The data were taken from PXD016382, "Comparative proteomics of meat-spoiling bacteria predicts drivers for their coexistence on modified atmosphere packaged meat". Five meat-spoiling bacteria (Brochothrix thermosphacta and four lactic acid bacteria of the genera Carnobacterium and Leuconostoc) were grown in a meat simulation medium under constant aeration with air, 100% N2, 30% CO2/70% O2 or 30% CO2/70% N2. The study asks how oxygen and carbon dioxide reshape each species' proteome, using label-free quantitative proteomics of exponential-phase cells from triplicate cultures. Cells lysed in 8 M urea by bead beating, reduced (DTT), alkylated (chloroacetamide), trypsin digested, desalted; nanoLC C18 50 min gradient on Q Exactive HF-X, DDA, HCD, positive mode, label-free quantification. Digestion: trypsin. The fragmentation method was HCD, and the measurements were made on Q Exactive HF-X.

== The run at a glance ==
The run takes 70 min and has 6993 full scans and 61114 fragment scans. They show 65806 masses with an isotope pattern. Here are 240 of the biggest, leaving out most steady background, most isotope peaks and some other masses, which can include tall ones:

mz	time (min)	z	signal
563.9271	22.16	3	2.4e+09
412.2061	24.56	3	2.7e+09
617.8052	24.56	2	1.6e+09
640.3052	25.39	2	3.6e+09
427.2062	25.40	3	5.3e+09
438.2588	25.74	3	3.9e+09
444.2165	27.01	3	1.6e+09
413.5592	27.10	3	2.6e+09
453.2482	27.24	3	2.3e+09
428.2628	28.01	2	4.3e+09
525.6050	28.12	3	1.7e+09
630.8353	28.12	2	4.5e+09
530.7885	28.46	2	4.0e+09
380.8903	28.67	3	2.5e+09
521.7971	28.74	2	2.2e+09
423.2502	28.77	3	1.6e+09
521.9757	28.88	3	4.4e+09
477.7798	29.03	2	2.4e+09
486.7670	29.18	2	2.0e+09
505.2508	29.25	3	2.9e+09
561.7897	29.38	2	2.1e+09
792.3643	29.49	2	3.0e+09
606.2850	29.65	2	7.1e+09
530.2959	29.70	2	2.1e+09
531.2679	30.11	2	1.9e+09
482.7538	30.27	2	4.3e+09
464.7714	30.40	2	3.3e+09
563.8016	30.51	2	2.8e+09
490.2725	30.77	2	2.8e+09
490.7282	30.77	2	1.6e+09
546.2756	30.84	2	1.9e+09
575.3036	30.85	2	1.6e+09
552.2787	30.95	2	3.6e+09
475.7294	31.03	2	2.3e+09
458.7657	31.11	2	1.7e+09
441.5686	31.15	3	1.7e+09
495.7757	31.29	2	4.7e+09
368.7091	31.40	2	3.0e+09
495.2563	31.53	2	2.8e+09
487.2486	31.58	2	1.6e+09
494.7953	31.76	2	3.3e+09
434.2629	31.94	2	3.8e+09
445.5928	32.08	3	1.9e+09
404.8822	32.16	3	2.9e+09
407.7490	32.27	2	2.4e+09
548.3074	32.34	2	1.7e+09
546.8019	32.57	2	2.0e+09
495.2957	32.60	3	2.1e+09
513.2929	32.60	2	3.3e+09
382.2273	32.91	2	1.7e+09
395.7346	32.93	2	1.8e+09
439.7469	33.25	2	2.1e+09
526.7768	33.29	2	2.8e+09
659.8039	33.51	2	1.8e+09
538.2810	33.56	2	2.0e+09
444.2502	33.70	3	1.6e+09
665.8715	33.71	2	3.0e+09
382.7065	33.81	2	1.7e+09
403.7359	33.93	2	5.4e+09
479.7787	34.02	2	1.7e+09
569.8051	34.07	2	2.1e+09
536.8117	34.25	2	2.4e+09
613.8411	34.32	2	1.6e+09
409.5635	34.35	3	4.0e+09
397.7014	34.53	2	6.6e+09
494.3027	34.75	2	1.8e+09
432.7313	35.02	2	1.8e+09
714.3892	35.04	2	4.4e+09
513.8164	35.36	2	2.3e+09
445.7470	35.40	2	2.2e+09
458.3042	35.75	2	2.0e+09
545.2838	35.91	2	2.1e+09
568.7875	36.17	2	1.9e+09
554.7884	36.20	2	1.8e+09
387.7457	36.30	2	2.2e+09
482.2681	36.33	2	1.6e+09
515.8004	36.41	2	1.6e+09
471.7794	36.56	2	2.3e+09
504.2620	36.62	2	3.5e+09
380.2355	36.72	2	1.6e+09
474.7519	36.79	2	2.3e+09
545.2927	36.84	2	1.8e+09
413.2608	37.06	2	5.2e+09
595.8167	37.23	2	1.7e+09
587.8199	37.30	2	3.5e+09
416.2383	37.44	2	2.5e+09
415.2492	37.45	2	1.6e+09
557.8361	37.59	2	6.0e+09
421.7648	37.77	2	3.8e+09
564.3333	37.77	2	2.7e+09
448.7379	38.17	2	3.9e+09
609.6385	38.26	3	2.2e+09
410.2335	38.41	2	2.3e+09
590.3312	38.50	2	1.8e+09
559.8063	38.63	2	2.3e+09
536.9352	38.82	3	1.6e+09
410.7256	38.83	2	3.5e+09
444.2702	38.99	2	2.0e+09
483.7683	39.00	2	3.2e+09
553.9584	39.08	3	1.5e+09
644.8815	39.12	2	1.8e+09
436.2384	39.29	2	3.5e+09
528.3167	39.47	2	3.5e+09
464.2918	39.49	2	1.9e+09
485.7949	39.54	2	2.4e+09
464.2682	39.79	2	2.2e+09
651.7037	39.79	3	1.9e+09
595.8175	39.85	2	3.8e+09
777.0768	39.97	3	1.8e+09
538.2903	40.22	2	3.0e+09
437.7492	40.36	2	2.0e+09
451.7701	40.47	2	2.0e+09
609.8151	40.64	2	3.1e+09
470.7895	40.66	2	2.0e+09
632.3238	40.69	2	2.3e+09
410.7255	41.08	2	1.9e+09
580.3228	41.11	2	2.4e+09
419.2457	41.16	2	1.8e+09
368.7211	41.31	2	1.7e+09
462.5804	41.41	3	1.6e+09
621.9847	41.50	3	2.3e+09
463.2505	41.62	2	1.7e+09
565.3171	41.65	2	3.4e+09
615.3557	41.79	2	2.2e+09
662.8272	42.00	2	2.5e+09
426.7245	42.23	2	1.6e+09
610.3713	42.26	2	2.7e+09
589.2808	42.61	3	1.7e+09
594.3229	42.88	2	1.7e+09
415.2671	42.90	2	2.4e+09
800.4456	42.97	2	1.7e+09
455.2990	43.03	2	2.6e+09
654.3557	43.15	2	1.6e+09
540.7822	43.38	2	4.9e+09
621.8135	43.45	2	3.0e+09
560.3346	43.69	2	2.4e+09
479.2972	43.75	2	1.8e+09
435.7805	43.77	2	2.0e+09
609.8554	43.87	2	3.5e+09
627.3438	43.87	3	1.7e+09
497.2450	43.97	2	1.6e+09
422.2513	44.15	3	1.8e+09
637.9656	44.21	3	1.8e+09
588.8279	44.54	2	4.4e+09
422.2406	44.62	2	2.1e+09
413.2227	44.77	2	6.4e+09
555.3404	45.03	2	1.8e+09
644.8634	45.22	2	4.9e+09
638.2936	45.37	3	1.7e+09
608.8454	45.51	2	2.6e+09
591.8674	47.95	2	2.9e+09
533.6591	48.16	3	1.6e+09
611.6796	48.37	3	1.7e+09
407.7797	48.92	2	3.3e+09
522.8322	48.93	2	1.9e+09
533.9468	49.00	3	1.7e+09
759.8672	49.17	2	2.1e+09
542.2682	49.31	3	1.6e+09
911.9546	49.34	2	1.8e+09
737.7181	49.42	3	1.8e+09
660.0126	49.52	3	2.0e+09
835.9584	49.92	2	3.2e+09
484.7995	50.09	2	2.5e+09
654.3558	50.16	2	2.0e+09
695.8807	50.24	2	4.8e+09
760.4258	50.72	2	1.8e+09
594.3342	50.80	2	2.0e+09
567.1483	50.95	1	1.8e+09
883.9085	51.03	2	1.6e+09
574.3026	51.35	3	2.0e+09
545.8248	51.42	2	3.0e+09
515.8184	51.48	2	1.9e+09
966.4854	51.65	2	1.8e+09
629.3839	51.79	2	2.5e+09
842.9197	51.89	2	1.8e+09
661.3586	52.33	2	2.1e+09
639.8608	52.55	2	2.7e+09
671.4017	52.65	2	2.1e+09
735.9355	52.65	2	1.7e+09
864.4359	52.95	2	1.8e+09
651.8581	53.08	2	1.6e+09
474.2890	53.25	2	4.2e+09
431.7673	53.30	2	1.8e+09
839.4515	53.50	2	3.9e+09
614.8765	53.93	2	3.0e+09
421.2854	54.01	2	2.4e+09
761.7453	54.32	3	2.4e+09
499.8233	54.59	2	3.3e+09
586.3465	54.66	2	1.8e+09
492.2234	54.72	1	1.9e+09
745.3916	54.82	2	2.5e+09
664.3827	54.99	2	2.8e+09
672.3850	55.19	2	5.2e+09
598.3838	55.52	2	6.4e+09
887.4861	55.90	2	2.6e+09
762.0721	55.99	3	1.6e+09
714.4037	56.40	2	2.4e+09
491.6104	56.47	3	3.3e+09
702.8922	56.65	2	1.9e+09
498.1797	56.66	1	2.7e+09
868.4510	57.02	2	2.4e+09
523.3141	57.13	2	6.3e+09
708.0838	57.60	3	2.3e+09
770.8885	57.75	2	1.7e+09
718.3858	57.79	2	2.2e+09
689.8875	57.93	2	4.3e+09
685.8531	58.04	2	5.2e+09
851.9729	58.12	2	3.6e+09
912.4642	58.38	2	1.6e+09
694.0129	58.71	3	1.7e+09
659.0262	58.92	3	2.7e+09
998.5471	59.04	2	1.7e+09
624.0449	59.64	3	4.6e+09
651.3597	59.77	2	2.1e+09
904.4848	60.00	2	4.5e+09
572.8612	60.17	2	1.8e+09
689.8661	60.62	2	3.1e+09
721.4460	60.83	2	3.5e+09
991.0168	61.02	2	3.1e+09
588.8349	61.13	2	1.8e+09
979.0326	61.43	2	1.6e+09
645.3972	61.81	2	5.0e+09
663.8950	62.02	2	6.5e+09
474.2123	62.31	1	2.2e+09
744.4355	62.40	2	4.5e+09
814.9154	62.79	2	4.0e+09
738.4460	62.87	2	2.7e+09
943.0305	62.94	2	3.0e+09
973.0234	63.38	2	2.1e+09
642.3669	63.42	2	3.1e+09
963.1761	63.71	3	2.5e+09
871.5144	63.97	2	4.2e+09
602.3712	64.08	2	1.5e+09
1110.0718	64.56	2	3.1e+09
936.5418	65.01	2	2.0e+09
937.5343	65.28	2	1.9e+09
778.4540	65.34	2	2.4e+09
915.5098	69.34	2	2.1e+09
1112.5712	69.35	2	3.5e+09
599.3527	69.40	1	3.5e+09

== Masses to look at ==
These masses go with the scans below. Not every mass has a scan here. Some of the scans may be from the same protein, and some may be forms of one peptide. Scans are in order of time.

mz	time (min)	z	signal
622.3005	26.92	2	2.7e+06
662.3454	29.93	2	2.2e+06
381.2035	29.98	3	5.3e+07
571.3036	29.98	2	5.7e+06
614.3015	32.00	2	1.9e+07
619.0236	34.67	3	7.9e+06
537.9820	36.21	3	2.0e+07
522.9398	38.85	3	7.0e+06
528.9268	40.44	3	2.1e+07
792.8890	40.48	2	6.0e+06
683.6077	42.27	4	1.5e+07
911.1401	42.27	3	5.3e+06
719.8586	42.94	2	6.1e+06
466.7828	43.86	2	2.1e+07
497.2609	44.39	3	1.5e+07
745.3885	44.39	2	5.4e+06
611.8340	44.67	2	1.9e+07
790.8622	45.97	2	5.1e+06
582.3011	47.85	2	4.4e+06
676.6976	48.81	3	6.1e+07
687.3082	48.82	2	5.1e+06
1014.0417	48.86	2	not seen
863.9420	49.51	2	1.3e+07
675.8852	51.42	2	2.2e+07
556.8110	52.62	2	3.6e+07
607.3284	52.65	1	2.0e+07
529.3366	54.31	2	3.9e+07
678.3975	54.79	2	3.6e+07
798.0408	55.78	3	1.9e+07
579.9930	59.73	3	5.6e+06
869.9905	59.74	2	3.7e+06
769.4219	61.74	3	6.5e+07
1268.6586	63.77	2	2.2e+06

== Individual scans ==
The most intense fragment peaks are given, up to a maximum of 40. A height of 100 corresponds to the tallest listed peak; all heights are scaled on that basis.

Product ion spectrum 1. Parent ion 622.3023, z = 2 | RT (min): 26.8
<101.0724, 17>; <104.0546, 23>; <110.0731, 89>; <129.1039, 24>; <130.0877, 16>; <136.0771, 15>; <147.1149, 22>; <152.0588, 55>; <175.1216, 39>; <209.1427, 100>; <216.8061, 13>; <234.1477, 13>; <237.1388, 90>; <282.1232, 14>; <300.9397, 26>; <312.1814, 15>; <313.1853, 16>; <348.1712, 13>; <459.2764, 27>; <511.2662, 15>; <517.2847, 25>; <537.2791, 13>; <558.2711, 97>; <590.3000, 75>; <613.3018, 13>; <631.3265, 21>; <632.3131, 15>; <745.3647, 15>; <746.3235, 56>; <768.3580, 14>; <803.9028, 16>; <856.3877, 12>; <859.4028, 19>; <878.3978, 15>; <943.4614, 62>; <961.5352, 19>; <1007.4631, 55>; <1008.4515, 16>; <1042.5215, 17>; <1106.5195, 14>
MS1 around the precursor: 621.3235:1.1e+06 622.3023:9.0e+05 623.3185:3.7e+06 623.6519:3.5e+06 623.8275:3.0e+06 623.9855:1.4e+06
Marked peaks: 175.1216 y1 | 517.2847 y4 | 632.3131 y5 | 1007.4631 y8 | 1106.5195 y9 | 237.1388 b2 | 943.4614 y8-CH4SO | 348.1712 b3-H2O | 209.1427 a2 | 590.3000 p-CH4SO(2+) | 613.3018 p-H2O(2+) | 104.0546 immonium M | 110.0731 immonium H
Sequence: HVEM(ox)VDVNER (0.90)

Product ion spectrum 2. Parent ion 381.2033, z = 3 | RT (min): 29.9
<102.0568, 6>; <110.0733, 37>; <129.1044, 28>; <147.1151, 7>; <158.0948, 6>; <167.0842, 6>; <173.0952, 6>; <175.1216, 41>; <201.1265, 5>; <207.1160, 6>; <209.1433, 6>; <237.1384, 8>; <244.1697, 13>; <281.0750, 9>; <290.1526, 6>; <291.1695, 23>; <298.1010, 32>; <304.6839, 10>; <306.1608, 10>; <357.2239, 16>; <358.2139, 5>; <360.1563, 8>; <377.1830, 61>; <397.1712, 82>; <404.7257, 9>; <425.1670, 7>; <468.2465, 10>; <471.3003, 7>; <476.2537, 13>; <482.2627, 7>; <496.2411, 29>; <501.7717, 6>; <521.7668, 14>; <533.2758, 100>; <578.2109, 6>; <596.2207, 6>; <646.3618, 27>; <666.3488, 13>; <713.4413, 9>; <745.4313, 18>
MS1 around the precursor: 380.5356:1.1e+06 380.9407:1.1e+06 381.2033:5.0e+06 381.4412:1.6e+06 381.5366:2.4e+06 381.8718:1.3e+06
Marked peaks: 175.1216 y1 | 290.1526 y2 | 377.1830 y3 | 476.2537 y4 | 533.2758 y5 | 646.3618 y6 | 745.4313 y7 | 521.7668 y9(2+) | 397.1712 b3 | 496.2411 b4 | 666.3488 b6 | 158.0948 y1-NH3 | 360.1563 y3-NH3 | 468.2465 a4 | 209.1433 internal-HV-CO | 237.1384 internal-HV | 298.1010 internal-C(cam)H | 110.0733 immonium H
Sequence: VC(cam)HVIGVSDR (0.99)

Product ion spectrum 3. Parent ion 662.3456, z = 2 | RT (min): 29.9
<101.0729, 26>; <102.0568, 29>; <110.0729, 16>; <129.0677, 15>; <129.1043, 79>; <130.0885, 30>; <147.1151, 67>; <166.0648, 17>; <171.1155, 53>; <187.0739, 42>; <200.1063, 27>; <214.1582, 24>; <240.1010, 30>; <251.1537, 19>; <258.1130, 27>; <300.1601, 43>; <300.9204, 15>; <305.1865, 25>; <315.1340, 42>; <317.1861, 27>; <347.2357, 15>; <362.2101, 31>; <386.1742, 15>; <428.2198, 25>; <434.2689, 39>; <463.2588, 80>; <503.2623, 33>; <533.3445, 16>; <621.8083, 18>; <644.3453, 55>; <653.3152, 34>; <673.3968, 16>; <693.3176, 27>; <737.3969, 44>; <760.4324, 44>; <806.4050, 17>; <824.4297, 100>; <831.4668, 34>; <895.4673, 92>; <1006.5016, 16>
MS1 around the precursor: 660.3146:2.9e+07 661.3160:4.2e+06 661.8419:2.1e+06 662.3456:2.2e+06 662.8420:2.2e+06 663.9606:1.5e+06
Marked peaks: 147.1151 y1 | 347.2357 y3 | 434.2689 y4 | 737.3969 y7 | 824.4297 y8 | 895.4673 y9 | 171.1155 b2 | 300.1601 b3 | 428.2198 b4 | 129.1043 y1-H2O | 130.0885 y1-NH3 | 673.3968 y7-CH4SO | 760.4324 y8-CH4SO | 831.4668 y9-CH4SO | 1006.5016 y10-NH3 | 503.2623 y10-H2O(2+) | 187.0739 internal-GE | 200.1063 internal-QA | 240.1010 internal-EQ-H2O | 258.1130 internal-EQ | 315.1340 internal-GEQ | 386.1742 internal-GEQA | 101.0729 immonium Q | 102.0568 immonium E
Sequence: LGEQASGM(ox)VSTVK with an M+1 precursor (0.90)

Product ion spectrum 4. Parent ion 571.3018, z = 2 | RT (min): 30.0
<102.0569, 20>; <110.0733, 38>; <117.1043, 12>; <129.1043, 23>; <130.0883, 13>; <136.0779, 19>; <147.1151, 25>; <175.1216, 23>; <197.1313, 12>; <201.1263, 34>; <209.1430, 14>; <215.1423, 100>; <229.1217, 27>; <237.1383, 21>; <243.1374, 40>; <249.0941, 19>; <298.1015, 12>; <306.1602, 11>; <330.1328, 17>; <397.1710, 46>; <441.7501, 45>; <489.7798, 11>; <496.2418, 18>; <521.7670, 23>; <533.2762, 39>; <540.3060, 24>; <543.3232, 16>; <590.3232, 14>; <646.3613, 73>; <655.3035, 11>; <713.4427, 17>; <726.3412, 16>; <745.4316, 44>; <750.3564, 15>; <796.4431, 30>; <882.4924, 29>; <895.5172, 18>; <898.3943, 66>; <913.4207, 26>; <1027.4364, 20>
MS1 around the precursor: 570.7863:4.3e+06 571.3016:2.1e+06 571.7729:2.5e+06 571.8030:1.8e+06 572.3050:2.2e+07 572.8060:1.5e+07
Same neutral mass as scan 2, in a different charge state and at about the same time. The peaks in common include that scan's b3, b4, y1, y5, y6, y7 and y9(2+).
Marked peaks: 175.1216 y1 | 533.2762 y5 | 646.3613 y6 | 745.4316 y7 | 882.4924 y8 | 441.7501 y8(2+) | 521.7670 y9(2+) | 397.1710 b3 | 496.2418 b4 | 110.0733 immonium H
Sequence: VC(cam)HVIGVSDR (0.99)

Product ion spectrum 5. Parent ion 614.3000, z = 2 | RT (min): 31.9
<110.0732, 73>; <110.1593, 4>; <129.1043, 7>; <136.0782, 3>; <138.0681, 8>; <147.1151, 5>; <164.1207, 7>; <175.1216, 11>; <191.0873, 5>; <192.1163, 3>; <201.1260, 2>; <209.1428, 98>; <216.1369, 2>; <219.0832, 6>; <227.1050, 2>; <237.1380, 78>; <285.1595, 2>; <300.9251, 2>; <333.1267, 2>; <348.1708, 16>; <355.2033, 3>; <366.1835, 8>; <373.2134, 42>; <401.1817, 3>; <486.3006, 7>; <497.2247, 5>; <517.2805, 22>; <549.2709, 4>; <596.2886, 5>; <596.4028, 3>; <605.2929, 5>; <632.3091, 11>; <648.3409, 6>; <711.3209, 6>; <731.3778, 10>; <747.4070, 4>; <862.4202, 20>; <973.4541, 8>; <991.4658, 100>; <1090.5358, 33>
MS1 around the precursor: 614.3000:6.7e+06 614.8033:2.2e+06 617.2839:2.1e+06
Compared with scan 1, this peptide measures about 16.00 Da lighter. The peaks in common include that scan's b2, y1, y4 and y5. Moved by the same mass: scan 1's y8 to 991.4658, y9 to 1090.5358.
Marked peaks: 175.1216 y1 | 517.2805 y4 | 632.3091 y5 | 731.3778 y6 | 862.4202 y7 | 991.4658 y8 | 1090.5358 y9 | 237.1380 b2 | 366.1835 b3 | 497.2247 b4 | 596.2886 b5 | 711.3209 b6 | 401.1817 y3-NH3 | 973.4541 y8-H2O | 348.1708 b3-H2O | 209.1428 a2 | 605.2929 p-H2O(2+) | 110.0732 immonium H
Sequence: HVEMVDVNER (0.99)

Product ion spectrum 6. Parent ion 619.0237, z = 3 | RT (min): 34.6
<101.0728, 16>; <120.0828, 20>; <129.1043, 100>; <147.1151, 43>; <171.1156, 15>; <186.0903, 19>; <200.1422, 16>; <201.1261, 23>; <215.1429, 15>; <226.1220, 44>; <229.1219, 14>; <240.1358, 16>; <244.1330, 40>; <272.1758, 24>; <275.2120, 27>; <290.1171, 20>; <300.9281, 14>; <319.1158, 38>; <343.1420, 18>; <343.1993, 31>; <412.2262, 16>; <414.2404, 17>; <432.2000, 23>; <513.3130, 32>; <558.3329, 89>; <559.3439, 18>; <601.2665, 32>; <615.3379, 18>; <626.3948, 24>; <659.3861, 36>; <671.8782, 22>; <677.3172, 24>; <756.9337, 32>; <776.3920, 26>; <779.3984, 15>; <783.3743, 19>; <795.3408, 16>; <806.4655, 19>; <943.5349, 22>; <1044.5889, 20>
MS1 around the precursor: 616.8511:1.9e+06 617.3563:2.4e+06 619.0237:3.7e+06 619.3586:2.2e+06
Marked peaks: 147.1151 y1 | 275.2120 y2 | 558.3329 y5 | 659.3861 y6 | 943.5349 y9 | 1044.5889 y10 | 615.3379 y12(2+) | 671.8782 y13(2+) | 756.9337 y15(2+) | 806.4655 y16(2+) | 244.1330 b2 | 343.1993 b3 | 414.2404 b4 | 513.3130 b5 | 626.3948 b6 | 129.1043 y1-H2O | 226.1220 b2-H2O | 171.1156 internal-VA | 186.0903 internal-GQ | 215.1429 internal-LT | 412.2262 internal-PADK | 101.0728 immonium Q
Sequence: DKVAVIGQTGNLTPADKK (0.99)

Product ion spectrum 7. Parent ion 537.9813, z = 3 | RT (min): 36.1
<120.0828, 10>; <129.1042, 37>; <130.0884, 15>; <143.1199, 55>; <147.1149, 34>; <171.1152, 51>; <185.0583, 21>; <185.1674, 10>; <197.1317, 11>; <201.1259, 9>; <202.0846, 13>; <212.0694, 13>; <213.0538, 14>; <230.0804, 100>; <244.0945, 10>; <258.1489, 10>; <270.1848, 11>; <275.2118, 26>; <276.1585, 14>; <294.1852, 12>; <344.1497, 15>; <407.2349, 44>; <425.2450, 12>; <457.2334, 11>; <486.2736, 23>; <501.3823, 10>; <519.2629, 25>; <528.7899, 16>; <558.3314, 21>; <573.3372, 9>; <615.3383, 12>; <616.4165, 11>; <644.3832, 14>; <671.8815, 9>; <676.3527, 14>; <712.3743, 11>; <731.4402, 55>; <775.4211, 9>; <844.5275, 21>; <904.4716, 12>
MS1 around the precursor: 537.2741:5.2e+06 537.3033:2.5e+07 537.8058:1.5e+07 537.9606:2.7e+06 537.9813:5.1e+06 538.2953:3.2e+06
Compared with scan 6, this peptide measures about 243.13 Da lighter. Shared peaks include scan 6's y1, y2, y5, y12(2+) and y13(2+). Moved by the same mass: scan 6's b4 to 171.1152 (b2 here), b5 to 270.1848 (b3 here).
Marked peaks: 147.1149 y1 | 275.2118 y2 | 558.3314 y5 | 615.3383 y12(2+) | 671.8815 y13(2+) | 171.1152 b2 | 270.1848 b3 | 129.1042 y1-H2O | 130.0884 y1-NH3 | 143.1199 a2
Sequence: VAVIGQTGNLTPADKK (0.90)

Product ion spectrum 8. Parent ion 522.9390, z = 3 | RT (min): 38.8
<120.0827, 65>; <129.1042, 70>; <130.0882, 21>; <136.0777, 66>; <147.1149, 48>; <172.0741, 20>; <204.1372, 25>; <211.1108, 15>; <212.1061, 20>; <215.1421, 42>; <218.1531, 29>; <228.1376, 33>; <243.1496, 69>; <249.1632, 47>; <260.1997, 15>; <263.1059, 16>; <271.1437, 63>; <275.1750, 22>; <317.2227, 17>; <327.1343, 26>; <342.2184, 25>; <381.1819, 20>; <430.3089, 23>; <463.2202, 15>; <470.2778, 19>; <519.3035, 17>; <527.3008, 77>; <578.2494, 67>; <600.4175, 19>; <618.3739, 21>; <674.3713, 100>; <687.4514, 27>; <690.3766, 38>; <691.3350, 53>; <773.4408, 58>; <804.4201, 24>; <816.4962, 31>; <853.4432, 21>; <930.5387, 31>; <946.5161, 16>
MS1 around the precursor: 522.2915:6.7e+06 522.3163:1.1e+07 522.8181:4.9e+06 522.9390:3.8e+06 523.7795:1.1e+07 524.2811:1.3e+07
Marked peaks: 147.1149 y1 | 218.1531 y2 | 430.3089 y4 | 130.0882 y1-NH3 | 120.0827 immonium F
Sequence: KMEETFGNAEVIAK (0.60)

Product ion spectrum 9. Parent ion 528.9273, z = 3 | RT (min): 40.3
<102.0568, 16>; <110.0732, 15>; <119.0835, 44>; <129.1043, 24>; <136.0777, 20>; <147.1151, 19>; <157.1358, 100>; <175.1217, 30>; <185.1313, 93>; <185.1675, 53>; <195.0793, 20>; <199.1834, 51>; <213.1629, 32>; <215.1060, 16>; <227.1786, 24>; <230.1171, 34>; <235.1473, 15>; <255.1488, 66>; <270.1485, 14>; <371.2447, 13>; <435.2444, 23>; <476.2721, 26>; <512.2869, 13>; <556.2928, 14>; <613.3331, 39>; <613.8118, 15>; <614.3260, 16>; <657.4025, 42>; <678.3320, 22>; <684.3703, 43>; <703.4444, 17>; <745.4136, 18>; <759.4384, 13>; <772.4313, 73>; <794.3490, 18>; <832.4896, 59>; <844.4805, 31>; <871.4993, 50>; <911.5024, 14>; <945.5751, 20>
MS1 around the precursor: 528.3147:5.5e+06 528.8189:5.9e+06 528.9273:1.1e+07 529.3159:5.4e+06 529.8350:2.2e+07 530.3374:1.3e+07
Marked peaks: 175.1217 y1 | 476.2721 y4 | 613.3331 y5 | 684.3703 y6 | 911.5024 y8 | 556.2928 y10(2+) | 613.8118 y11(2+) | 678.3320 y12(2+) | 230.1171 b2 | 102.0568 immonium E | 110.0732 immonium H
Sequence: TQEDAENLAHAMVR (0.99)

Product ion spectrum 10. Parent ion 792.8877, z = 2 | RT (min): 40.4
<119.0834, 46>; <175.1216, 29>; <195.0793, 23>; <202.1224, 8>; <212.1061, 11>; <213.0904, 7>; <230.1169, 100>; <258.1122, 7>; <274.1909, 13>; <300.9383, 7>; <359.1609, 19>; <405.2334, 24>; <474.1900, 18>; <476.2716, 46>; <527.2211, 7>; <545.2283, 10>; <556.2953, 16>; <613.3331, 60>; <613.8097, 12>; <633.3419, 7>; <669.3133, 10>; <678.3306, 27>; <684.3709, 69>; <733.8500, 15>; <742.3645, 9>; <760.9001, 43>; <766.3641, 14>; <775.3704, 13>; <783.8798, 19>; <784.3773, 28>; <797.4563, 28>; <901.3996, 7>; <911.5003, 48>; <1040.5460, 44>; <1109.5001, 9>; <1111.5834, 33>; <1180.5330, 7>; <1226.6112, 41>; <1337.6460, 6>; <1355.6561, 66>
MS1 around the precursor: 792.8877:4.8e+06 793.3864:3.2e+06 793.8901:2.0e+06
Same neutral mass as scan 9, in a different charge state and at about the same time. Shared peaks include scan 9's y1, y4, y5, y6, y8, y10(2+), y11(2+) and y12(2+).
Marked peaks: 175.1216 y1 | 274.1909 y2 | 405.2334 y3 | 476.2716 y4 | 613.3331 y5 | 684.3709 y6 | 797.4563 y7 | 911.5003 y8 | 1040.5460 y9 | 1111.5834 y10 | 556.2953 y10(2+) | 1226.6112 y11 | 613.8097 y11(2+) | 1355.6561 y12 | 678.3306 y12(2+) | 742.3645 y13(2+) | 230.1169 b2 | 359.1609 b3 | 474.1900 b4 | 545.2283 b5 | 901.3996 b8 | 1109.5001 b10 | 1180.5330 b11 | 1337.6460 y12-H2O | 733.8500 y13-NH3(2+) | 212.1061 b2-H2O | 213.0904 b2-NH3 | 527.2211 b5-H2O | 202.1224 a2 | 783.8798 p-H2O(2+) | 784.3773 p-NH3(2+) | 258.1122 internal-QE
Sequence: TQEDAENLAHAMVR (0.99)

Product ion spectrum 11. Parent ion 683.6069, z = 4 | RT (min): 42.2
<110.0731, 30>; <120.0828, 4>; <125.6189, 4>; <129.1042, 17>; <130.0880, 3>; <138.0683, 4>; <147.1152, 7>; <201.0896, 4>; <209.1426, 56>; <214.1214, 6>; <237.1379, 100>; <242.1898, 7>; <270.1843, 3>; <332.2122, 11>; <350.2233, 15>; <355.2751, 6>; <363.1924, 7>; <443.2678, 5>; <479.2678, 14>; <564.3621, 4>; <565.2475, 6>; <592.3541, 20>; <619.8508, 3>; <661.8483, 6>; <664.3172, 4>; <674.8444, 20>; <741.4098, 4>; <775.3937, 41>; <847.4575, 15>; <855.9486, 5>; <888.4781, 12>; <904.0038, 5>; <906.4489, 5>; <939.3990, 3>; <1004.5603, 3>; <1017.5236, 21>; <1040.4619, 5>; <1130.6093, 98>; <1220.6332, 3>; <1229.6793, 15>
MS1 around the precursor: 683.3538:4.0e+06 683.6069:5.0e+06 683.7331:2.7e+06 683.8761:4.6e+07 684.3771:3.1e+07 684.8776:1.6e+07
Marked peaks: 147.1152 y1 | 443.2678 y4 | 619.8508 y11(2+) | 741.4098 y14(2+) | 855.9486 y17(2+) | 129.1042 y1-H2O | 130.0880 y1-NH3 | 120.0828 immonium F
Sequence: FKEFLNNQGGDGSVVDNPEKLPQAK (0.60)
Another precursor seems to contribute: HVIEIPLSDSEK, 2+, precursor 683.88. Ions: 237.1379 b2 | 350.2233 b3 | 363.1924 y3 | 479.2678 b4 | 592.3541 b5 | 775.3937 y7 | 888.4781 y8 | 1004.5603 b9 | 1017.5236 y9 | 1130.6093 y10 | 1220.6332 b11 | 1229.6793 y11

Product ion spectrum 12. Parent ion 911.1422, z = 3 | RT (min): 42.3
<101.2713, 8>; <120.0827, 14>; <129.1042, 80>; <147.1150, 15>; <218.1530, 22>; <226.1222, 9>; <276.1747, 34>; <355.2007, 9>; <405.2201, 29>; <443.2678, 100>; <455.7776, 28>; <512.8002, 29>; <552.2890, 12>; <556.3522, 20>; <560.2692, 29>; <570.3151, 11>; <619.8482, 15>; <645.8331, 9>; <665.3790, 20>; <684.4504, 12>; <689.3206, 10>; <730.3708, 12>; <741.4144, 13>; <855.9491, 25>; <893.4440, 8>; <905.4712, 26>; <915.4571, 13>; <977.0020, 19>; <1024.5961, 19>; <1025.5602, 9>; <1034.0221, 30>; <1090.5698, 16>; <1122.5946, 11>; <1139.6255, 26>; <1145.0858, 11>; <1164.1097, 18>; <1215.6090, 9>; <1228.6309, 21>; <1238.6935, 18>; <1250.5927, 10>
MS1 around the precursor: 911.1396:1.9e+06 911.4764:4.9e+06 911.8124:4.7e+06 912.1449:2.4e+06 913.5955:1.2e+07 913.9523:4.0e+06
Marked peaks: 147.1150 y1 | 218.1530 y2 | 443.2678 y4 | 556.3522 y5 | 684.4504 y6 | 455.7776 y8(2+) | 1024.5961 y9 | 512.8002 y9(2+) | 1139.6255 y10 | 570.3151 y10(2+) | 1238.6935 y11 | 619.8482 y11(2+) | 741.4144 y14(2+) | 855.9491 y17(2+) | 977.0020 y19(2+) | 1034.0221 y20(2+) | 1090.5698 y21(2+) | 1164.1097 y22(2+) | 1228.6309 y23(2+) | 276.1747 b2 | 405.2201 b3 | 552.2890 b4 | 665.3790 b5 | 1250.5927 b11 | 1145.0858 b21(2+) | 129.1042 y1-H2O | 1122.5946 y10-NH3 | 689.3206 b13-NH3(2+) | 905.4712 p-NH3(3+) | 226.1222 internal-PQ | 355.2007 internal-PEK | 120.0827 immonium F
Sequence: FKEFLNNQGGDGSVVDNPEKLPQAK (0.99)

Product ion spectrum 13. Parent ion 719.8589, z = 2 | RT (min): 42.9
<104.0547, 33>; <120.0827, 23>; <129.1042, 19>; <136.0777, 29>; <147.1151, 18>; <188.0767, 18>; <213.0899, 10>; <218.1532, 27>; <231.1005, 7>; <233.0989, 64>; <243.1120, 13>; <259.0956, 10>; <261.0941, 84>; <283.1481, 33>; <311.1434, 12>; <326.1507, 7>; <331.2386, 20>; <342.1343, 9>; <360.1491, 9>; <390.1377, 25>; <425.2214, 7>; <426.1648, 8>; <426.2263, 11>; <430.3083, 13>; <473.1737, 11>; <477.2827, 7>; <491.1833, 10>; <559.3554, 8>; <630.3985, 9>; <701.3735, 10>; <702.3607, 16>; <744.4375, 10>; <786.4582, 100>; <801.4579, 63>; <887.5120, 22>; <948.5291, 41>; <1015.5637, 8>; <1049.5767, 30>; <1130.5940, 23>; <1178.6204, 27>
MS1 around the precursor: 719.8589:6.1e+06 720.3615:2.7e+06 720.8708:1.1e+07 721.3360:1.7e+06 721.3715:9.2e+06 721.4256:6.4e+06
Marked peaks: 147.1151 y1 | 218.1532 y2 | 331.2386 y3 | 430.3083 y4 | 559.3554 y5 | 744.4375 y7 | 801.4579 y8 | 948.5291 y9 | 1049.5767 y10 | 1178.6204 y11 | 261.0941 b2 | 390.1377 b3 | 491.1833 b4 | 129.1042 y1-H2O | 473.1737 b4-H2O | 233.0989 a2 | 213.0899 internal-ET-H2O | 231.1005 internal-ET | 243.1120 internal-GNA | 259.0956 internal-EE | 104.0547 immonium M | 120.0827 immonium F
Sequence: MEETFGNAEVIAK (0.99)

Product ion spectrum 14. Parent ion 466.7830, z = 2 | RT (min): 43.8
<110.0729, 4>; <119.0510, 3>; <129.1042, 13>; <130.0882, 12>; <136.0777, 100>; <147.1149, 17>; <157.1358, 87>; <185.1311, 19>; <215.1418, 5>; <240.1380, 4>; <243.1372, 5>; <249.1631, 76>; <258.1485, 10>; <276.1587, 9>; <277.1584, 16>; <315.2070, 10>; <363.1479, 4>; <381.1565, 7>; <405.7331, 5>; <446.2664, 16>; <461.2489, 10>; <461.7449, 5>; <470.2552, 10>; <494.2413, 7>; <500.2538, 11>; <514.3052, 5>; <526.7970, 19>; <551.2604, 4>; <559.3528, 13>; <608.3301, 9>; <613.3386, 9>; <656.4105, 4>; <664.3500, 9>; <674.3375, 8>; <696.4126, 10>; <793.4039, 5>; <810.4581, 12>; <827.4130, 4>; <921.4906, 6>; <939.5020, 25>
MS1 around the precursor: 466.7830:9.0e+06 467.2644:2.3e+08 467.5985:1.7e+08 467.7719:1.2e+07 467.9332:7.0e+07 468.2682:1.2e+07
Marked peaks: 147.1149 y1 | 315.2070 y3 | 656.4105 y6 | 277.1584 b2 | 130.0882 y1-NH3 | 249.1631 a2 | 136.0777 immonium Y
Sequence: YLIEVPAK (0.85)

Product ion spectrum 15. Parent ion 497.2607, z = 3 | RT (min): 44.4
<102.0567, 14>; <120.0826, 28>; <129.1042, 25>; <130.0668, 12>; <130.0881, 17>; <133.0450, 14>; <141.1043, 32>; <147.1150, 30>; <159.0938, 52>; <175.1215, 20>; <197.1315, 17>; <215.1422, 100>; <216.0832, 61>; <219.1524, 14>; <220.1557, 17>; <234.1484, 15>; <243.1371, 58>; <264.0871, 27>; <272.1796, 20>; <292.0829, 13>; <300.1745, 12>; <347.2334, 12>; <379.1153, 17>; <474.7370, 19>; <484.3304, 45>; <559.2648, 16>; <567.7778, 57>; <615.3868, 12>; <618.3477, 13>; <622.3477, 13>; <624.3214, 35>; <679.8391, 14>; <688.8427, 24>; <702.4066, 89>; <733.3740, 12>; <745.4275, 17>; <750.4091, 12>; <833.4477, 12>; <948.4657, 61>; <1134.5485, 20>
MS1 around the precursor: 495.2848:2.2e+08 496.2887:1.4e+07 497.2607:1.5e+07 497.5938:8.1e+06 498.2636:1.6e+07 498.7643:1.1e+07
Marked peaks: 147.1150 y1 | 618.3477 y4 | 733.3740 y5 | 948.4657 y7 | 474.7370 y7(2+) | 1134.5485 y8 | 567.7778 y8(2+) | 624.3214 y9(2+) | 688.8427 y10(2+) | 243.1371 b2 | 129.1042 y1-H2O | 130.0881 y1-NH3 | 559.2648 y8-NH3(2+) | 679.8391 y10-H2O(2+) | 215.1422 a2 | 272.1796 internal-IW-CO | 300.1745 internal-IW | 102.0567 immonium E | 159.0938 immonium W
Sequence: IEIWSQDRWEK (0.99)
Another precursor seems to contribute: C(cam)MSMPLVR, 2+, precursor 497.24. Ions: 175.1215 y1 | 292.0829 b2 | 379.1153 b3 | 484.3304 y4 | 702.4066 y6 | 833.4477 y7

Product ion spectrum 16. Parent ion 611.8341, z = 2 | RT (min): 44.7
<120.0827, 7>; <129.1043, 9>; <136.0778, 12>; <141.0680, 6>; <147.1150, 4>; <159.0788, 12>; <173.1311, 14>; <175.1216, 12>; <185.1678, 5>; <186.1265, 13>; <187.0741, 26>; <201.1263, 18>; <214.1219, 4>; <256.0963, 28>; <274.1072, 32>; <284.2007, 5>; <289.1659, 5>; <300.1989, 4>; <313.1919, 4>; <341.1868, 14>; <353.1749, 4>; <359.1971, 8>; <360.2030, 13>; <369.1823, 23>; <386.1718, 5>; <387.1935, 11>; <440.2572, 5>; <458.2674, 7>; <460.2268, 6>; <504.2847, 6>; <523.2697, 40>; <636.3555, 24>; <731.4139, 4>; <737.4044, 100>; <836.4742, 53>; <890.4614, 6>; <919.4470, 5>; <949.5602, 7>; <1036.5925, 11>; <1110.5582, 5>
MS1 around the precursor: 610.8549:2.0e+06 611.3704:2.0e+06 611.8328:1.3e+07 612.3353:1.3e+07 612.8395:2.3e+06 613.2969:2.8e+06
Marked peaks: 175.1216 y1 | 289.1659 y2 | 360.2030 y3 | 523.2697 y4 | 636.3555 y5 | 737.4044 y6 | 836.4742 y7 | 949.5602 y8 | 1036.5925 y9 | 187.0741 b2 | 274.1072 b3 | 387.1935 b4 | 256.0963 b3-H2O | 369.1823 b4-H2O | 159.0788 a2 | 359.1971 a4 | 173.1311 internal-SL-CO | 201.1263 internal-SL | 136.0778 immonium Y
Sequence: GESLVTIYANR (0.99)

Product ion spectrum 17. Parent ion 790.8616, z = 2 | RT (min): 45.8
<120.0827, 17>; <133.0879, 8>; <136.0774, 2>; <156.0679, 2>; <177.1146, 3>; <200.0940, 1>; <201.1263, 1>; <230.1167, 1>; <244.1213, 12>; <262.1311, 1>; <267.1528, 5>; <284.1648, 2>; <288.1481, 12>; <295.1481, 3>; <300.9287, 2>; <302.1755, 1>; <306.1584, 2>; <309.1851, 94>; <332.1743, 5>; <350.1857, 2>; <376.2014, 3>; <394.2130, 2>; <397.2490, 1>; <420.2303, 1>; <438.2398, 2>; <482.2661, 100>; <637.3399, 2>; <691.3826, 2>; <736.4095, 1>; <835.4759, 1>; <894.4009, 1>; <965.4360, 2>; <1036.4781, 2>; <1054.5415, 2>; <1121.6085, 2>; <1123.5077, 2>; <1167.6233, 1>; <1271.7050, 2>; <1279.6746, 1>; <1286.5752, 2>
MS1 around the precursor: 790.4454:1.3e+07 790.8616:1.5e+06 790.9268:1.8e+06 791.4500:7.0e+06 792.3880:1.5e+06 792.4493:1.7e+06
Marked peaks: 894.4009 y7 | 965.4360 y8 | 1036.4781 y9 | 1123.5077 y10 | 1286.5752 y11 | 295.1481 b2 | 267.1528 a2 | 120.0827 immonium F | 136.0774 immonium Y
Sequence: FFYSAATEC(cam)ELDK (0.90)
Another precursor seems to contribute: STISANTAVVFASQGK, 2+, precursor 790.93. Ions: 302.1755 b3 | 637.3399 y6 | 736.4095 y7 | 835.4759 y8 | 1121.6085 y11 | 1279.6746 y13

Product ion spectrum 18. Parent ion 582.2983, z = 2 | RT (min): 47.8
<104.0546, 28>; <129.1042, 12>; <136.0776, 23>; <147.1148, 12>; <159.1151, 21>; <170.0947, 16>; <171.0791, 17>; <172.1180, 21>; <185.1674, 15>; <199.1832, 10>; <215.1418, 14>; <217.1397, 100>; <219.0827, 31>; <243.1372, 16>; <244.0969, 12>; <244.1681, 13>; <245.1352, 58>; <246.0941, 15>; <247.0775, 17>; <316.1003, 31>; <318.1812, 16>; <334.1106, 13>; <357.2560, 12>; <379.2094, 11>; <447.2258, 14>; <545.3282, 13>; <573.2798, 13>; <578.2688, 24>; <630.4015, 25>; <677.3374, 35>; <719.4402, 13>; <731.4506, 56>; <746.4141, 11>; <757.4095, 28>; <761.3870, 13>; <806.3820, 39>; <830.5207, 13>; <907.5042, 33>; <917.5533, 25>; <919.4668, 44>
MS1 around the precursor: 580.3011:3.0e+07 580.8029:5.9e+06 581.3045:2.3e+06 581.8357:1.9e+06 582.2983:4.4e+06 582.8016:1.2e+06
Marked peaks: 147.1148 y1 | 318.1812 y3 | 447.2258 y4 | 578.2688 y5 | 677.3374 y6 | 806.3820 y7 | 919.4668 y8 | 245.1352 b2 | 129.1042 y1-H2O | 217.1397 a2 | 215.1418 internal-IE-CO | 243.1372 internal-IE | 244.0969 internal-EN | 104.0546 immonium M
Sequence: MLIEVMENGK (0.90)

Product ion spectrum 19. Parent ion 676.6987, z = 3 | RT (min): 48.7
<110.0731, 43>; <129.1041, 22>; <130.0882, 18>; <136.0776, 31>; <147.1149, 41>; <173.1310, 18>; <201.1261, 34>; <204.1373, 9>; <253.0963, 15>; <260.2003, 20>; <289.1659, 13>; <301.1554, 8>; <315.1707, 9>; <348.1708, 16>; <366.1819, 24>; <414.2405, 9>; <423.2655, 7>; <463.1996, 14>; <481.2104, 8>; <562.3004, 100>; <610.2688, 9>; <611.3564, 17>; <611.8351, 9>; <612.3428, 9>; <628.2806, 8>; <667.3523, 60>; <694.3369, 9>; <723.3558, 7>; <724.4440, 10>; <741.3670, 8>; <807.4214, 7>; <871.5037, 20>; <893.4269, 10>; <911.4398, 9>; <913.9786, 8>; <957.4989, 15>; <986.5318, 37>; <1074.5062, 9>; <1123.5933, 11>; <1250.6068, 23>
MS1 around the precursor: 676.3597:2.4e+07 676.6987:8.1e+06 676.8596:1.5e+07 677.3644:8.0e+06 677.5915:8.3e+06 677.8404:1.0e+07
Marked peaks: 147.1149 y1 | 204.1373 y2 | 1250.6068 y11 | 694.3369 y12(2+) | 807.4214 y14(2+) | 913.9786 y16(2+) | 957.4989 y17(2+) | 201.1261 b2 | 315.1707 b3 | 414.2405 b4 | 129.1041 y1-H2O | 130.0882 y1-NH3 | 173.1310 a2 | 301.1554 internal-SNV | 110.0731 immonium H | 136.0776 immonium Y
Sequence: ISNVLIHPSDVYEQVEGK with an M+1 precursor (0.90)

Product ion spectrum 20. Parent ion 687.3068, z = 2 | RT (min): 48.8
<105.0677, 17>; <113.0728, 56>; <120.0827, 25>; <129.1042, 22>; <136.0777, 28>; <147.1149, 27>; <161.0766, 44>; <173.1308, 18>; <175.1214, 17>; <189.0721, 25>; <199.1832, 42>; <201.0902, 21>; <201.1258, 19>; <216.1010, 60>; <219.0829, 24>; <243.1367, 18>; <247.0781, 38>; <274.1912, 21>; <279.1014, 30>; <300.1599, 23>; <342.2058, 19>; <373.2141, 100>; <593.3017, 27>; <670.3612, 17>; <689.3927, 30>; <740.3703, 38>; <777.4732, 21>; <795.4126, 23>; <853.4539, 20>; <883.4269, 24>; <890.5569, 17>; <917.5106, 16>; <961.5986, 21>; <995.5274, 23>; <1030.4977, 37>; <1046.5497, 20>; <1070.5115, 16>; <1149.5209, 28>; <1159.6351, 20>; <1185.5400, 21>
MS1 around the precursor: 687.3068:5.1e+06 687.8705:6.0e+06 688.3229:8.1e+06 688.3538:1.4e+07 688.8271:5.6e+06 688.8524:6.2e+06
Marked peaks: 147.1149 y1 | 373.2141 y3 | 593.3017 y5 | 740.3703 y6 | 853.4539 y7 | 1070.5115 y9 | 1185.5400 y10 | 189.0721 b2 | 129.1042 y1-H2O | 161.0766 a2 | 120.0827 immonium F | 136.0777 immonium Y
Sequence: GMDGC(cam)LFGYPEK (0.99)

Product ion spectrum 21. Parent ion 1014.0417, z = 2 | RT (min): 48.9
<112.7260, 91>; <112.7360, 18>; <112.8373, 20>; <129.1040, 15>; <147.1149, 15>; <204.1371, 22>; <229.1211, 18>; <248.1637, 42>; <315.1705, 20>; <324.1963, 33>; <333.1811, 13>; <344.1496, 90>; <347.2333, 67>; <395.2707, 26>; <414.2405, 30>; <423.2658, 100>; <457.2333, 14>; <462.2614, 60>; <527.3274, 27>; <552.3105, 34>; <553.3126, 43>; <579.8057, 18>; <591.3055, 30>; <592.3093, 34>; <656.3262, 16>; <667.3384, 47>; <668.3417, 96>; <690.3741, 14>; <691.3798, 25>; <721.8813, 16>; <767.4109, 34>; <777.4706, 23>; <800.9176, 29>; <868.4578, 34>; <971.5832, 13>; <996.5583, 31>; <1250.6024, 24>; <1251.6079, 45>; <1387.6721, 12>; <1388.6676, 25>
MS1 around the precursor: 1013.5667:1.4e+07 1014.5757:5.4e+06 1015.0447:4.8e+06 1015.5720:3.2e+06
Marked peaks: 147.1149 y1 | 204.1371 y2 | 333.1811 y3 | 1250.6024 y11 | 1387.6721 y12 | 315.1705 b3 | 414.2405 b4 | 527.3274 b5 | 777.4706 b7 | 129.1040 y1-H2O
Sequence: ISNVLIHPSDVYEQVEGK (0.90)

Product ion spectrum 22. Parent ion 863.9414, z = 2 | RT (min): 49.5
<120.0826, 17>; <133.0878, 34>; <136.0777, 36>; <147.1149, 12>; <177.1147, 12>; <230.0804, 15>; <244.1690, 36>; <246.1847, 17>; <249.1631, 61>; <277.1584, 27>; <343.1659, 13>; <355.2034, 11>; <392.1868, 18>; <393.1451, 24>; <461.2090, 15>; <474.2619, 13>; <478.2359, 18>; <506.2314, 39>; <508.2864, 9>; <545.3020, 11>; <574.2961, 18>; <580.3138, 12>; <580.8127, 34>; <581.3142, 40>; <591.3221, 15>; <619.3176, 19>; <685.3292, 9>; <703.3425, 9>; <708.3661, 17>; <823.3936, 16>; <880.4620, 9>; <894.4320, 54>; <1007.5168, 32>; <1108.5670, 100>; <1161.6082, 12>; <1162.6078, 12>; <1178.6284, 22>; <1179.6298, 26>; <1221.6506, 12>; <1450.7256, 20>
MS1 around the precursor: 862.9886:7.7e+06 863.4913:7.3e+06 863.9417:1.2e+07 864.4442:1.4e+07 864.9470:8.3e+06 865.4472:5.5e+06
Marked peaks: 147.1149 y1 | 244.1690 y2 | 474.2619 y4 | 545.3020 y5 | 708.3661 y6 | 823.3936 y7 | 894.4320 y8 | 1007.5168 y9 | 1108.5670 y10 | 1221.6506 y11 | 1450.7256 y13 | 277.1584 b2 | 392.1868 b3 | 506.2314 b4 | 619.3176 b5 | 355.2034 y3-H2O | 703.3425 b6-NH3 | 249.1631 a2 | 478.2359 a4 | 591.3221 a5 | 230.0804 internal-DN | 343.1659 internal-DNI | 393.1451 internal-YDN | 136.0777 immonium Y
Sequence: IYDNITIADYATEPK (0.99)

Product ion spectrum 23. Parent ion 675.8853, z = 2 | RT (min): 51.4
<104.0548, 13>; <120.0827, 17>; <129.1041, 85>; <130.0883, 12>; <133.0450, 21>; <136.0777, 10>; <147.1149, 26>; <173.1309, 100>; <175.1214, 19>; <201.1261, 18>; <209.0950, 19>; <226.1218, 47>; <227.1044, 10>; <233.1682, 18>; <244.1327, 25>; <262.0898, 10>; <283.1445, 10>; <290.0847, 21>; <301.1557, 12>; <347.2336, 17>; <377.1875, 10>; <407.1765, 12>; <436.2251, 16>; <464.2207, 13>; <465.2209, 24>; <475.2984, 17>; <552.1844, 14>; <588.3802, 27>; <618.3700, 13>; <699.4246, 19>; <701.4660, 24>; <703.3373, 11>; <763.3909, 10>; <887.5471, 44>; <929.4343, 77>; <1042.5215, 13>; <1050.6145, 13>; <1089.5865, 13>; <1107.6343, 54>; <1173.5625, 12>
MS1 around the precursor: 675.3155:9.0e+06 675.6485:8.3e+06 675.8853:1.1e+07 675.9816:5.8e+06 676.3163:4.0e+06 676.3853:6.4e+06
Marked peaks: 147.1149 y1 | 347.2336 y3 | 475.2984 y4 | 588.3802 y5 | 701.4660 y6 | 887.5471 y7 | 1050.6145 y8 | 1107.6343 y9 | 618.3700 y10(2+) | 244.1327 b2 | 301.1557 b3 | 464.2207 b4 | 763.3909 b6 | 129.1041 y1-H2O | 130.0883 y1-NH3 | 226.1218 b2-H2O | 227.1044 b2-NH3 | 283.1445 b3-H2O | 436.2251 a4 | 407.1765 internal-GYW | 136.0777 immonium Y
Sequence: DKGYWIIQSIK (0.99)
Another precursor seems to contribute: SIC(cam)EFDVMLPENNYHR, 3+, precursor 675.31. Ions: 175.1214 y1 | 201.1261 b2 | 703.3373 y5 | 929.4343 y7 | 1042.5215 y8 | 1173.5625 y9

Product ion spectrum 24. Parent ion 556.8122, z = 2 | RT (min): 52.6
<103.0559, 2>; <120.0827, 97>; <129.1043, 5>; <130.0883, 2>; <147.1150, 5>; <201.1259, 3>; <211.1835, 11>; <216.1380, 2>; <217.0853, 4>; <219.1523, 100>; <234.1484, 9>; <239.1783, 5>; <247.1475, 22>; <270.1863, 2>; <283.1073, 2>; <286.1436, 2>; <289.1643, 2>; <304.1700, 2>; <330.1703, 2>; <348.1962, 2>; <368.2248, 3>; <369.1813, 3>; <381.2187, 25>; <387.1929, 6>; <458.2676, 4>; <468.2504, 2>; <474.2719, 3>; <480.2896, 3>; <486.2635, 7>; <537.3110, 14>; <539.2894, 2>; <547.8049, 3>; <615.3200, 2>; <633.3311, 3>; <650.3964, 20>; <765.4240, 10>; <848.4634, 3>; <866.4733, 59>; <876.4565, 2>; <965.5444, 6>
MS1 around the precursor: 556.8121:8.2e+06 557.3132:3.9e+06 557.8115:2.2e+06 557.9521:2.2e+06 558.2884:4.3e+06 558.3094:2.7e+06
Marked peaks: 147.1150 y1 | 234.1484 y2 | 381.2187 y3 | 480.2896 y4 | 537.3110 y5 | 650.3964 y6 | 765.4240 y7 | 866.4733 y8 | 965.5444 y9 | 247.1475 b2 | 348.1962 b3 | 633.3311 b6 | 129.1043 y1-H2O | 130.0883 y1-NH3 | 216.1380 y2-H2O | 848.4634 y8-H2O | 474.2719 y9-H2O(2+) | 615.3200 b6-H2O | 219.1523 a2 | 547.8049 p-H2O(2+) | 201.1259 internal-VT | 217.0853 internal-TD | 270.1863 internal-LGV | 286.1436 internal-DLG | 304.1700 internal-GVF | 330.1703 internal-TDL | 387.1929 internal-TDLG | 120.0827 immonium F
Sequence: FVTDLGVFSK (0.99)

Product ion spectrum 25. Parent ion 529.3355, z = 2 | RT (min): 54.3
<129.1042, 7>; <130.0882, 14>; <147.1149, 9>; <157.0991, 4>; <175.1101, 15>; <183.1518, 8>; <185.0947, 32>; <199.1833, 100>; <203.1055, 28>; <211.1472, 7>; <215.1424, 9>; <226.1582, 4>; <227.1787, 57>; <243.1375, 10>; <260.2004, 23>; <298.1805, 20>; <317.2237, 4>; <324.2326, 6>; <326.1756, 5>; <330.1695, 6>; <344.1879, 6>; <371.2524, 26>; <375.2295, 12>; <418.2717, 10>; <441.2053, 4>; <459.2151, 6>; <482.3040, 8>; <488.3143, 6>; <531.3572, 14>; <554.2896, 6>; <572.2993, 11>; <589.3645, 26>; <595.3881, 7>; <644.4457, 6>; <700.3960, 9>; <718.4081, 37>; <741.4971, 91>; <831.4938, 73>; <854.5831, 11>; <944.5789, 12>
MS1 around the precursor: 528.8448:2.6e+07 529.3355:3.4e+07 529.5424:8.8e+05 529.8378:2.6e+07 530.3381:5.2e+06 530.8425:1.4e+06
Marked peaks: 147.1149 y1 | 260.2004 y2 | 375.2295 y3 | 488.3143 y4 | 589.3645 y5 | 718.4081 y6 | 831.4938 y7 | 944.5789 y8 | 227.1787 b2 | 129.1042 y1-H2O | 130.0882 y1-NH3 | 700.3960 y6-H2O | 199.1833 a2 | 215.1424 internal-TI | 243.1375 internal-IE | 326.1756 internal-IET-H2O | 330.1695 internal-TID | 344.1879 internal-IET | 459.2151 internal-ETID
Sequence: LLIETIDLK (0.80) or LLIETLDLK (0.15)
Another precursor seems to contribute: TTIPILTGIK, 2+, precursor 528.84. Ions: 203.1055 b2 | 317.2237 y3 | 418.2717 y4 | 531.3572 y5 | 644.4457 y6 | 741.4971 y7 | 854.5831 y8

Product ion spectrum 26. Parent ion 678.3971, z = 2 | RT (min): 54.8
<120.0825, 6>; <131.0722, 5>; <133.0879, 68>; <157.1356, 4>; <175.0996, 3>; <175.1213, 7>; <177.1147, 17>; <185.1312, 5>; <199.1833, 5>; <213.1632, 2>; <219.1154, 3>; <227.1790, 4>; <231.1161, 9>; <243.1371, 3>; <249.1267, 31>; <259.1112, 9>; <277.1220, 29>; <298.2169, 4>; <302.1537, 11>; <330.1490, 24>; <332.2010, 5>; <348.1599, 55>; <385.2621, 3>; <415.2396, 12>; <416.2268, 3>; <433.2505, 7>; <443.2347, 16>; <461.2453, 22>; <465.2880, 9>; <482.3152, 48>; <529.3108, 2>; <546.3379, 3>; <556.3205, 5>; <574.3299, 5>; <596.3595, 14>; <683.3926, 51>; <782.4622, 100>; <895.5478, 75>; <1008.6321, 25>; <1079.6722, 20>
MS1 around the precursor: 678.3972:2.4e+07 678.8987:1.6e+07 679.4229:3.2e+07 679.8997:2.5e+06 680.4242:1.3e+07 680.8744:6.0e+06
Marked peaks: 175.1213 y1 | 385.2621 y3 | 482.3152 y4 | 596.3595 y5 | 683.3926 y6 | 782.4622 y7 | 895.5478 y8 | 1008.6321 y9 | 1079.6722 y10 | 277.1220 b2 | 348.1599 b3 | 461.2453 b4 | 574.3299 b5 | 465.2880 y4-NH3 | 259.1112 b2-H2O | 330.1490 b3-H2O | 443.2347 b4-H2O | 556.3205 b5-H2O | 249.1267 a2 | 433.2505 a4 | 546.3379 a5 | 157.1356 internal-AL-CO | 185.1312 internal-AL | 199.1833 internal-LI-CO | 213.1632 internal-IV | 219.1154 internal-FA | 227.1790 internal-LI | 298.2169 internal-ALI | 332.2010 internal-FAL | 120.0825 immonium F
Sequence: EFALIVSNPPIR (0.99)

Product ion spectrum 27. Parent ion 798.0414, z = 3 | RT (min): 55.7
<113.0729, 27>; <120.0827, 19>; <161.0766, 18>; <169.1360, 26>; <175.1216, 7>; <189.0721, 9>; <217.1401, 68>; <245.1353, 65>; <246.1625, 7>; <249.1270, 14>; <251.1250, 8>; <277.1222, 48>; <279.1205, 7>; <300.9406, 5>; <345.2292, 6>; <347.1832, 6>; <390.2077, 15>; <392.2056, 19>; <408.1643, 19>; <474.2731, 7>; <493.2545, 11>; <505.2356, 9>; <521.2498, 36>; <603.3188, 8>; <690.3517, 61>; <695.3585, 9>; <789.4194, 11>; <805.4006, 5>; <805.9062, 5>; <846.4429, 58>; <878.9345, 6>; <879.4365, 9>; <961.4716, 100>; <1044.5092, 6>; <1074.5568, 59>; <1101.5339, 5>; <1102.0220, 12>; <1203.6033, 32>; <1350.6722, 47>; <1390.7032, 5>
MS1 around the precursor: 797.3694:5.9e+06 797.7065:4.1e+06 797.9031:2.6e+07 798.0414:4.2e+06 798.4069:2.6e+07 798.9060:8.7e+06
Marked peaks: 695.3585 y11(2+) | 805.4006 y13(2+) | 878.9345 y14(2+) | 189.0721 b2 | 161.0766 a2 | 120.0827 immonium F | 805.9062 y13(2+) M+1 | 879.4365 y14(2+) M+1
Sequence: GMDGC(cam)LFGYPEKEWTTLEEK with an M+2 precursor (0.50)

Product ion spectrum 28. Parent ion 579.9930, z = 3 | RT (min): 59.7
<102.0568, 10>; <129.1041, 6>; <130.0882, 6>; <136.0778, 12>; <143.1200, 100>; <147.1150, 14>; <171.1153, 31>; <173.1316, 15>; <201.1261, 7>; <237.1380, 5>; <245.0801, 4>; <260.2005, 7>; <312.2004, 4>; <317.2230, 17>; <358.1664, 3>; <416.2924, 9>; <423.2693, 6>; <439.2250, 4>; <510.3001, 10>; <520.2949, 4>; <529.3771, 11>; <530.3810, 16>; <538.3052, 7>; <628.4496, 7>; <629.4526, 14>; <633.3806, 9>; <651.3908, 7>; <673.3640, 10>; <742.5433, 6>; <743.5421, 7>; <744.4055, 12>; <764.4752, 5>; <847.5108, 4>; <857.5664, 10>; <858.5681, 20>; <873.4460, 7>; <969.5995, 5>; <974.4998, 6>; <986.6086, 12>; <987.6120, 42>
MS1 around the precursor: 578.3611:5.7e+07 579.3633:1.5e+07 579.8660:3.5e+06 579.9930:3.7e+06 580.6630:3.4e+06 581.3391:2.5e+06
Marked peaks: 147.1150 y1 | 260.2005 y2 | 423.2693 y3 | 510.3001 y4 | 673.3640 y5 | 744.4055 y6 | 873.4460 y7 | 974.4998 y8 | 201.1261 b2 | 538.3052 b5 | 651.3908 b6 | 764.4752 b7 | 129.1041 y1-H2O | 130.0882 y1-NH3 | 520.2949 b5-H2O | 633.3806 b6-H2O | 847.5108 b8-H2O | 173.1316 a2 | 102.0568 immonium E | 136.0778 immonium Y
Sequence: TVVHTILTEAYSYLK (0.99)

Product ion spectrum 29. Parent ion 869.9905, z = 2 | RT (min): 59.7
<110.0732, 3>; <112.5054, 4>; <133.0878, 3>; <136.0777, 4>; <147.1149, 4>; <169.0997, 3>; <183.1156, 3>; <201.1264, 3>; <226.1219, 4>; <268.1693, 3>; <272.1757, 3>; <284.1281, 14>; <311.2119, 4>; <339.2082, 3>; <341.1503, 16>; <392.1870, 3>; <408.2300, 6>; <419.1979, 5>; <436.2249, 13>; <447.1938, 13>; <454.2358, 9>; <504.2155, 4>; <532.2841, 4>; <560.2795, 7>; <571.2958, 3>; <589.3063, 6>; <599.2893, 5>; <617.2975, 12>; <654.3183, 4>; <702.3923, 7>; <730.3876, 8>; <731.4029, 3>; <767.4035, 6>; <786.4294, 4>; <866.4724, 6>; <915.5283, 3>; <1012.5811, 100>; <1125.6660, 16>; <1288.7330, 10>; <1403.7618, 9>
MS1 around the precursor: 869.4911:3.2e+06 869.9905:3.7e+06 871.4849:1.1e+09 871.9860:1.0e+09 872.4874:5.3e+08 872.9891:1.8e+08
Marked peaks: no ion series assigned
Sequence: no reliable match

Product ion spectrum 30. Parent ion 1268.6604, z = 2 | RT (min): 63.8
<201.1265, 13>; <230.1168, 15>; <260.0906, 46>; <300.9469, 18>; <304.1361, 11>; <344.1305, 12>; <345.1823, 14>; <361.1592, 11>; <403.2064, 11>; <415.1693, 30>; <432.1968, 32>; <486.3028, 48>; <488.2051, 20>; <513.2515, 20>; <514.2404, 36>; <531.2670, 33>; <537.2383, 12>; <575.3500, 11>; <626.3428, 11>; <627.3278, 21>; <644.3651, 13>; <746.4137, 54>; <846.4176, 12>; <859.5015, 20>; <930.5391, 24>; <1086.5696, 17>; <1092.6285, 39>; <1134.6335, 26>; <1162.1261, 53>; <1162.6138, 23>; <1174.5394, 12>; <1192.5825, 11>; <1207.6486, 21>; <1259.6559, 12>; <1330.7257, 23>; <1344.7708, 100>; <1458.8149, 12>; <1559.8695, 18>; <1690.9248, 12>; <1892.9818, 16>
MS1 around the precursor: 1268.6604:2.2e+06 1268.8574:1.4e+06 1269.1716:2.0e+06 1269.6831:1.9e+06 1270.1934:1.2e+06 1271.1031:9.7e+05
Marked peaks: 575.3500 y5 | 746.4137 y7 | 859.5015 y8 | 930.5391 y9 | 1134.6335 y11 | 1344.7708 y13 | 1559.8695 y15 | 1892.9818 y18 | 230.1168 b2 | 361.1592 b3 | 432.1968 b4 | 531.2670 b5 | 846.4176 b8 | 344.1305 b3-NH3 | 415.1693 b4-NH3 | 513.2515 b5-H2O | 514.2404 b5-NH3 | 626.3428 b6-H2O | 627.3278 b6-NH3 | 1174.5394 b11-H2O | 1259.6559 p-H2O(2+) | 201.1265 internal-IS | 304.1361 internal-TMA | 403.2064 internal-TMAV
Sequence: QTMAVISDMSQPLGFAIGNSLEVK (0.99)

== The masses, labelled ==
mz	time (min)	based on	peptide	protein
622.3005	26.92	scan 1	HVEM(ox)VDVNER	Class I SAM-dependent methyltransferase (A0A2R7ZTS2)
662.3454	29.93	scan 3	LGEQASGM(ox)VSTVK with an M+1 precursor	-
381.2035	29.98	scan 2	VC(cam)HVIGVSDR	mraZ
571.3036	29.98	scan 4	VC(cam)HVIGVSDR	mraZ
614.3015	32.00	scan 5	HVEMVDVNER	Class I SAM-dependent methyltransferase (A0A2R7ZTS2)
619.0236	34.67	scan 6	DKVAVIGQTGNLTPADKK	deoA
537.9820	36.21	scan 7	VAVIGQTGNLTPADKK	deoA
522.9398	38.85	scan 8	KMEETFGNAEVIAK (uncertain)	Class I SAM-dependent methyltransferase (A0A2R7ZTS2), if the peptide is right
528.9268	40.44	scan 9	TQEDAENLAHAMVR	deoA
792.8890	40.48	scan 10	TQEDAENLAHAMVR	deoA
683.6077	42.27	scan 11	FKEFLNNQGGDGSVVDNPEKLPQAK (uncertain)	deoA, if the peptide is right
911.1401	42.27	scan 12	FKEFLNNQGGDGSVVDNPEKLPQAK	deoA
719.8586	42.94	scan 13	MEETFGNAEVIAK	Class I SAM-dependent methyltransferase (A0A2R7ZTS2)
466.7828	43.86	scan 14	YLIEVPAK	deoA
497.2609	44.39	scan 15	IEIWSQDRWEK	mraZ
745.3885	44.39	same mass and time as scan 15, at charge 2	IEIWSQDRWEK	mraZ
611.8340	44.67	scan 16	GESLVTIYANR	deoA
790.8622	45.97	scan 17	FFYSAATEC(cam)ELDK	mraZ
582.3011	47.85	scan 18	MLIEVMENGK	deoA
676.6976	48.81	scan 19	ISNVLIHPSDVYEQVEGK with an M+1 precursor	Class I SAM-dependent methyltransferase (A0A2R7ZTS2)
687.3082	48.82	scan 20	GMDGC(cam)LFGYPEK	mraZ
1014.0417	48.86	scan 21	ISNVLIHPSDVYEQVEGK	Class I SAM-dependent methyltransferase (A0A2R7ZTS2)
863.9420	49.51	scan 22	IYDNITIADYATEPK	deoA
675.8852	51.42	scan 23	DKGYWIIQSIK	Class I SAM-dependent methyltransferase (A0A2R7ZTS2)
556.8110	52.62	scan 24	FVTDLGVFSK	Class I SAM-dependent methyltransferase (A0A2R7ZTS2)
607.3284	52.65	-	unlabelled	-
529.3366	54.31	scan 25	LLIETIDLK (I or L uncertain)	Class I SAM-dependent methyltransferase (A0A2R7ZTS2)
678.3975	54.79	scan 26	EFALIVSNPPIR	Class I SAM-dependent methyltransferase (A0A2R7ZTS2)
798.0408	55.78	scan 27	GMDGC(cam)LFGYPEKEWTTLEEK with an M+2 precursor (only a guess)	mraZ, if the peptide is right
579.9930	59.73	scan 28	TVVHTILTEAYSYLK	Class I SAM-dependent methyltransferase (A0A2R7ZTS2)
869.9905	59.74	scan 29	unlabelled	-
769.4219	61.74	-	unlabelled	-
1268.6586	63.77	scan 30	QTMAVISDMSQPLGFAIGNSLEVK	deoA

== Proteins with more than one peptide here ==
- Scans 1, 5, 13, 19, 21, 23, 24, 25, 26 and 28: 8 peptides of Class I SAM-dependent methyltransferase (CKN69_03555, A0A2R7ZTS2). These scans cover residues 30-39, 48-56, 85-94, 108-137, 141-155 and 177-200 of its 202 residues. Scan 8 may belong here too.
- Scans 2, 4, 15, 17 and 20: 4 peptides of Transcriptional regulator MraZ (mraZ, A0AAW8RAE2). These scans cover residues 35-46, 71-83 and 102-122 of its 143 residues. Scan 27 may belong here too.
- Scans 6, 7, 9, 10, 12, 14, 16, 18, 22 and 30: 9 peptides of Pyrimidine-nucleoside phosphorylase (deoA, A0A2R8A4U9). These scans cover residues 146-163, 210-223, 231-254, 295-304, 309-341, 391-401 and 411-425 of its 433 residues. Scan 11 may belong here too.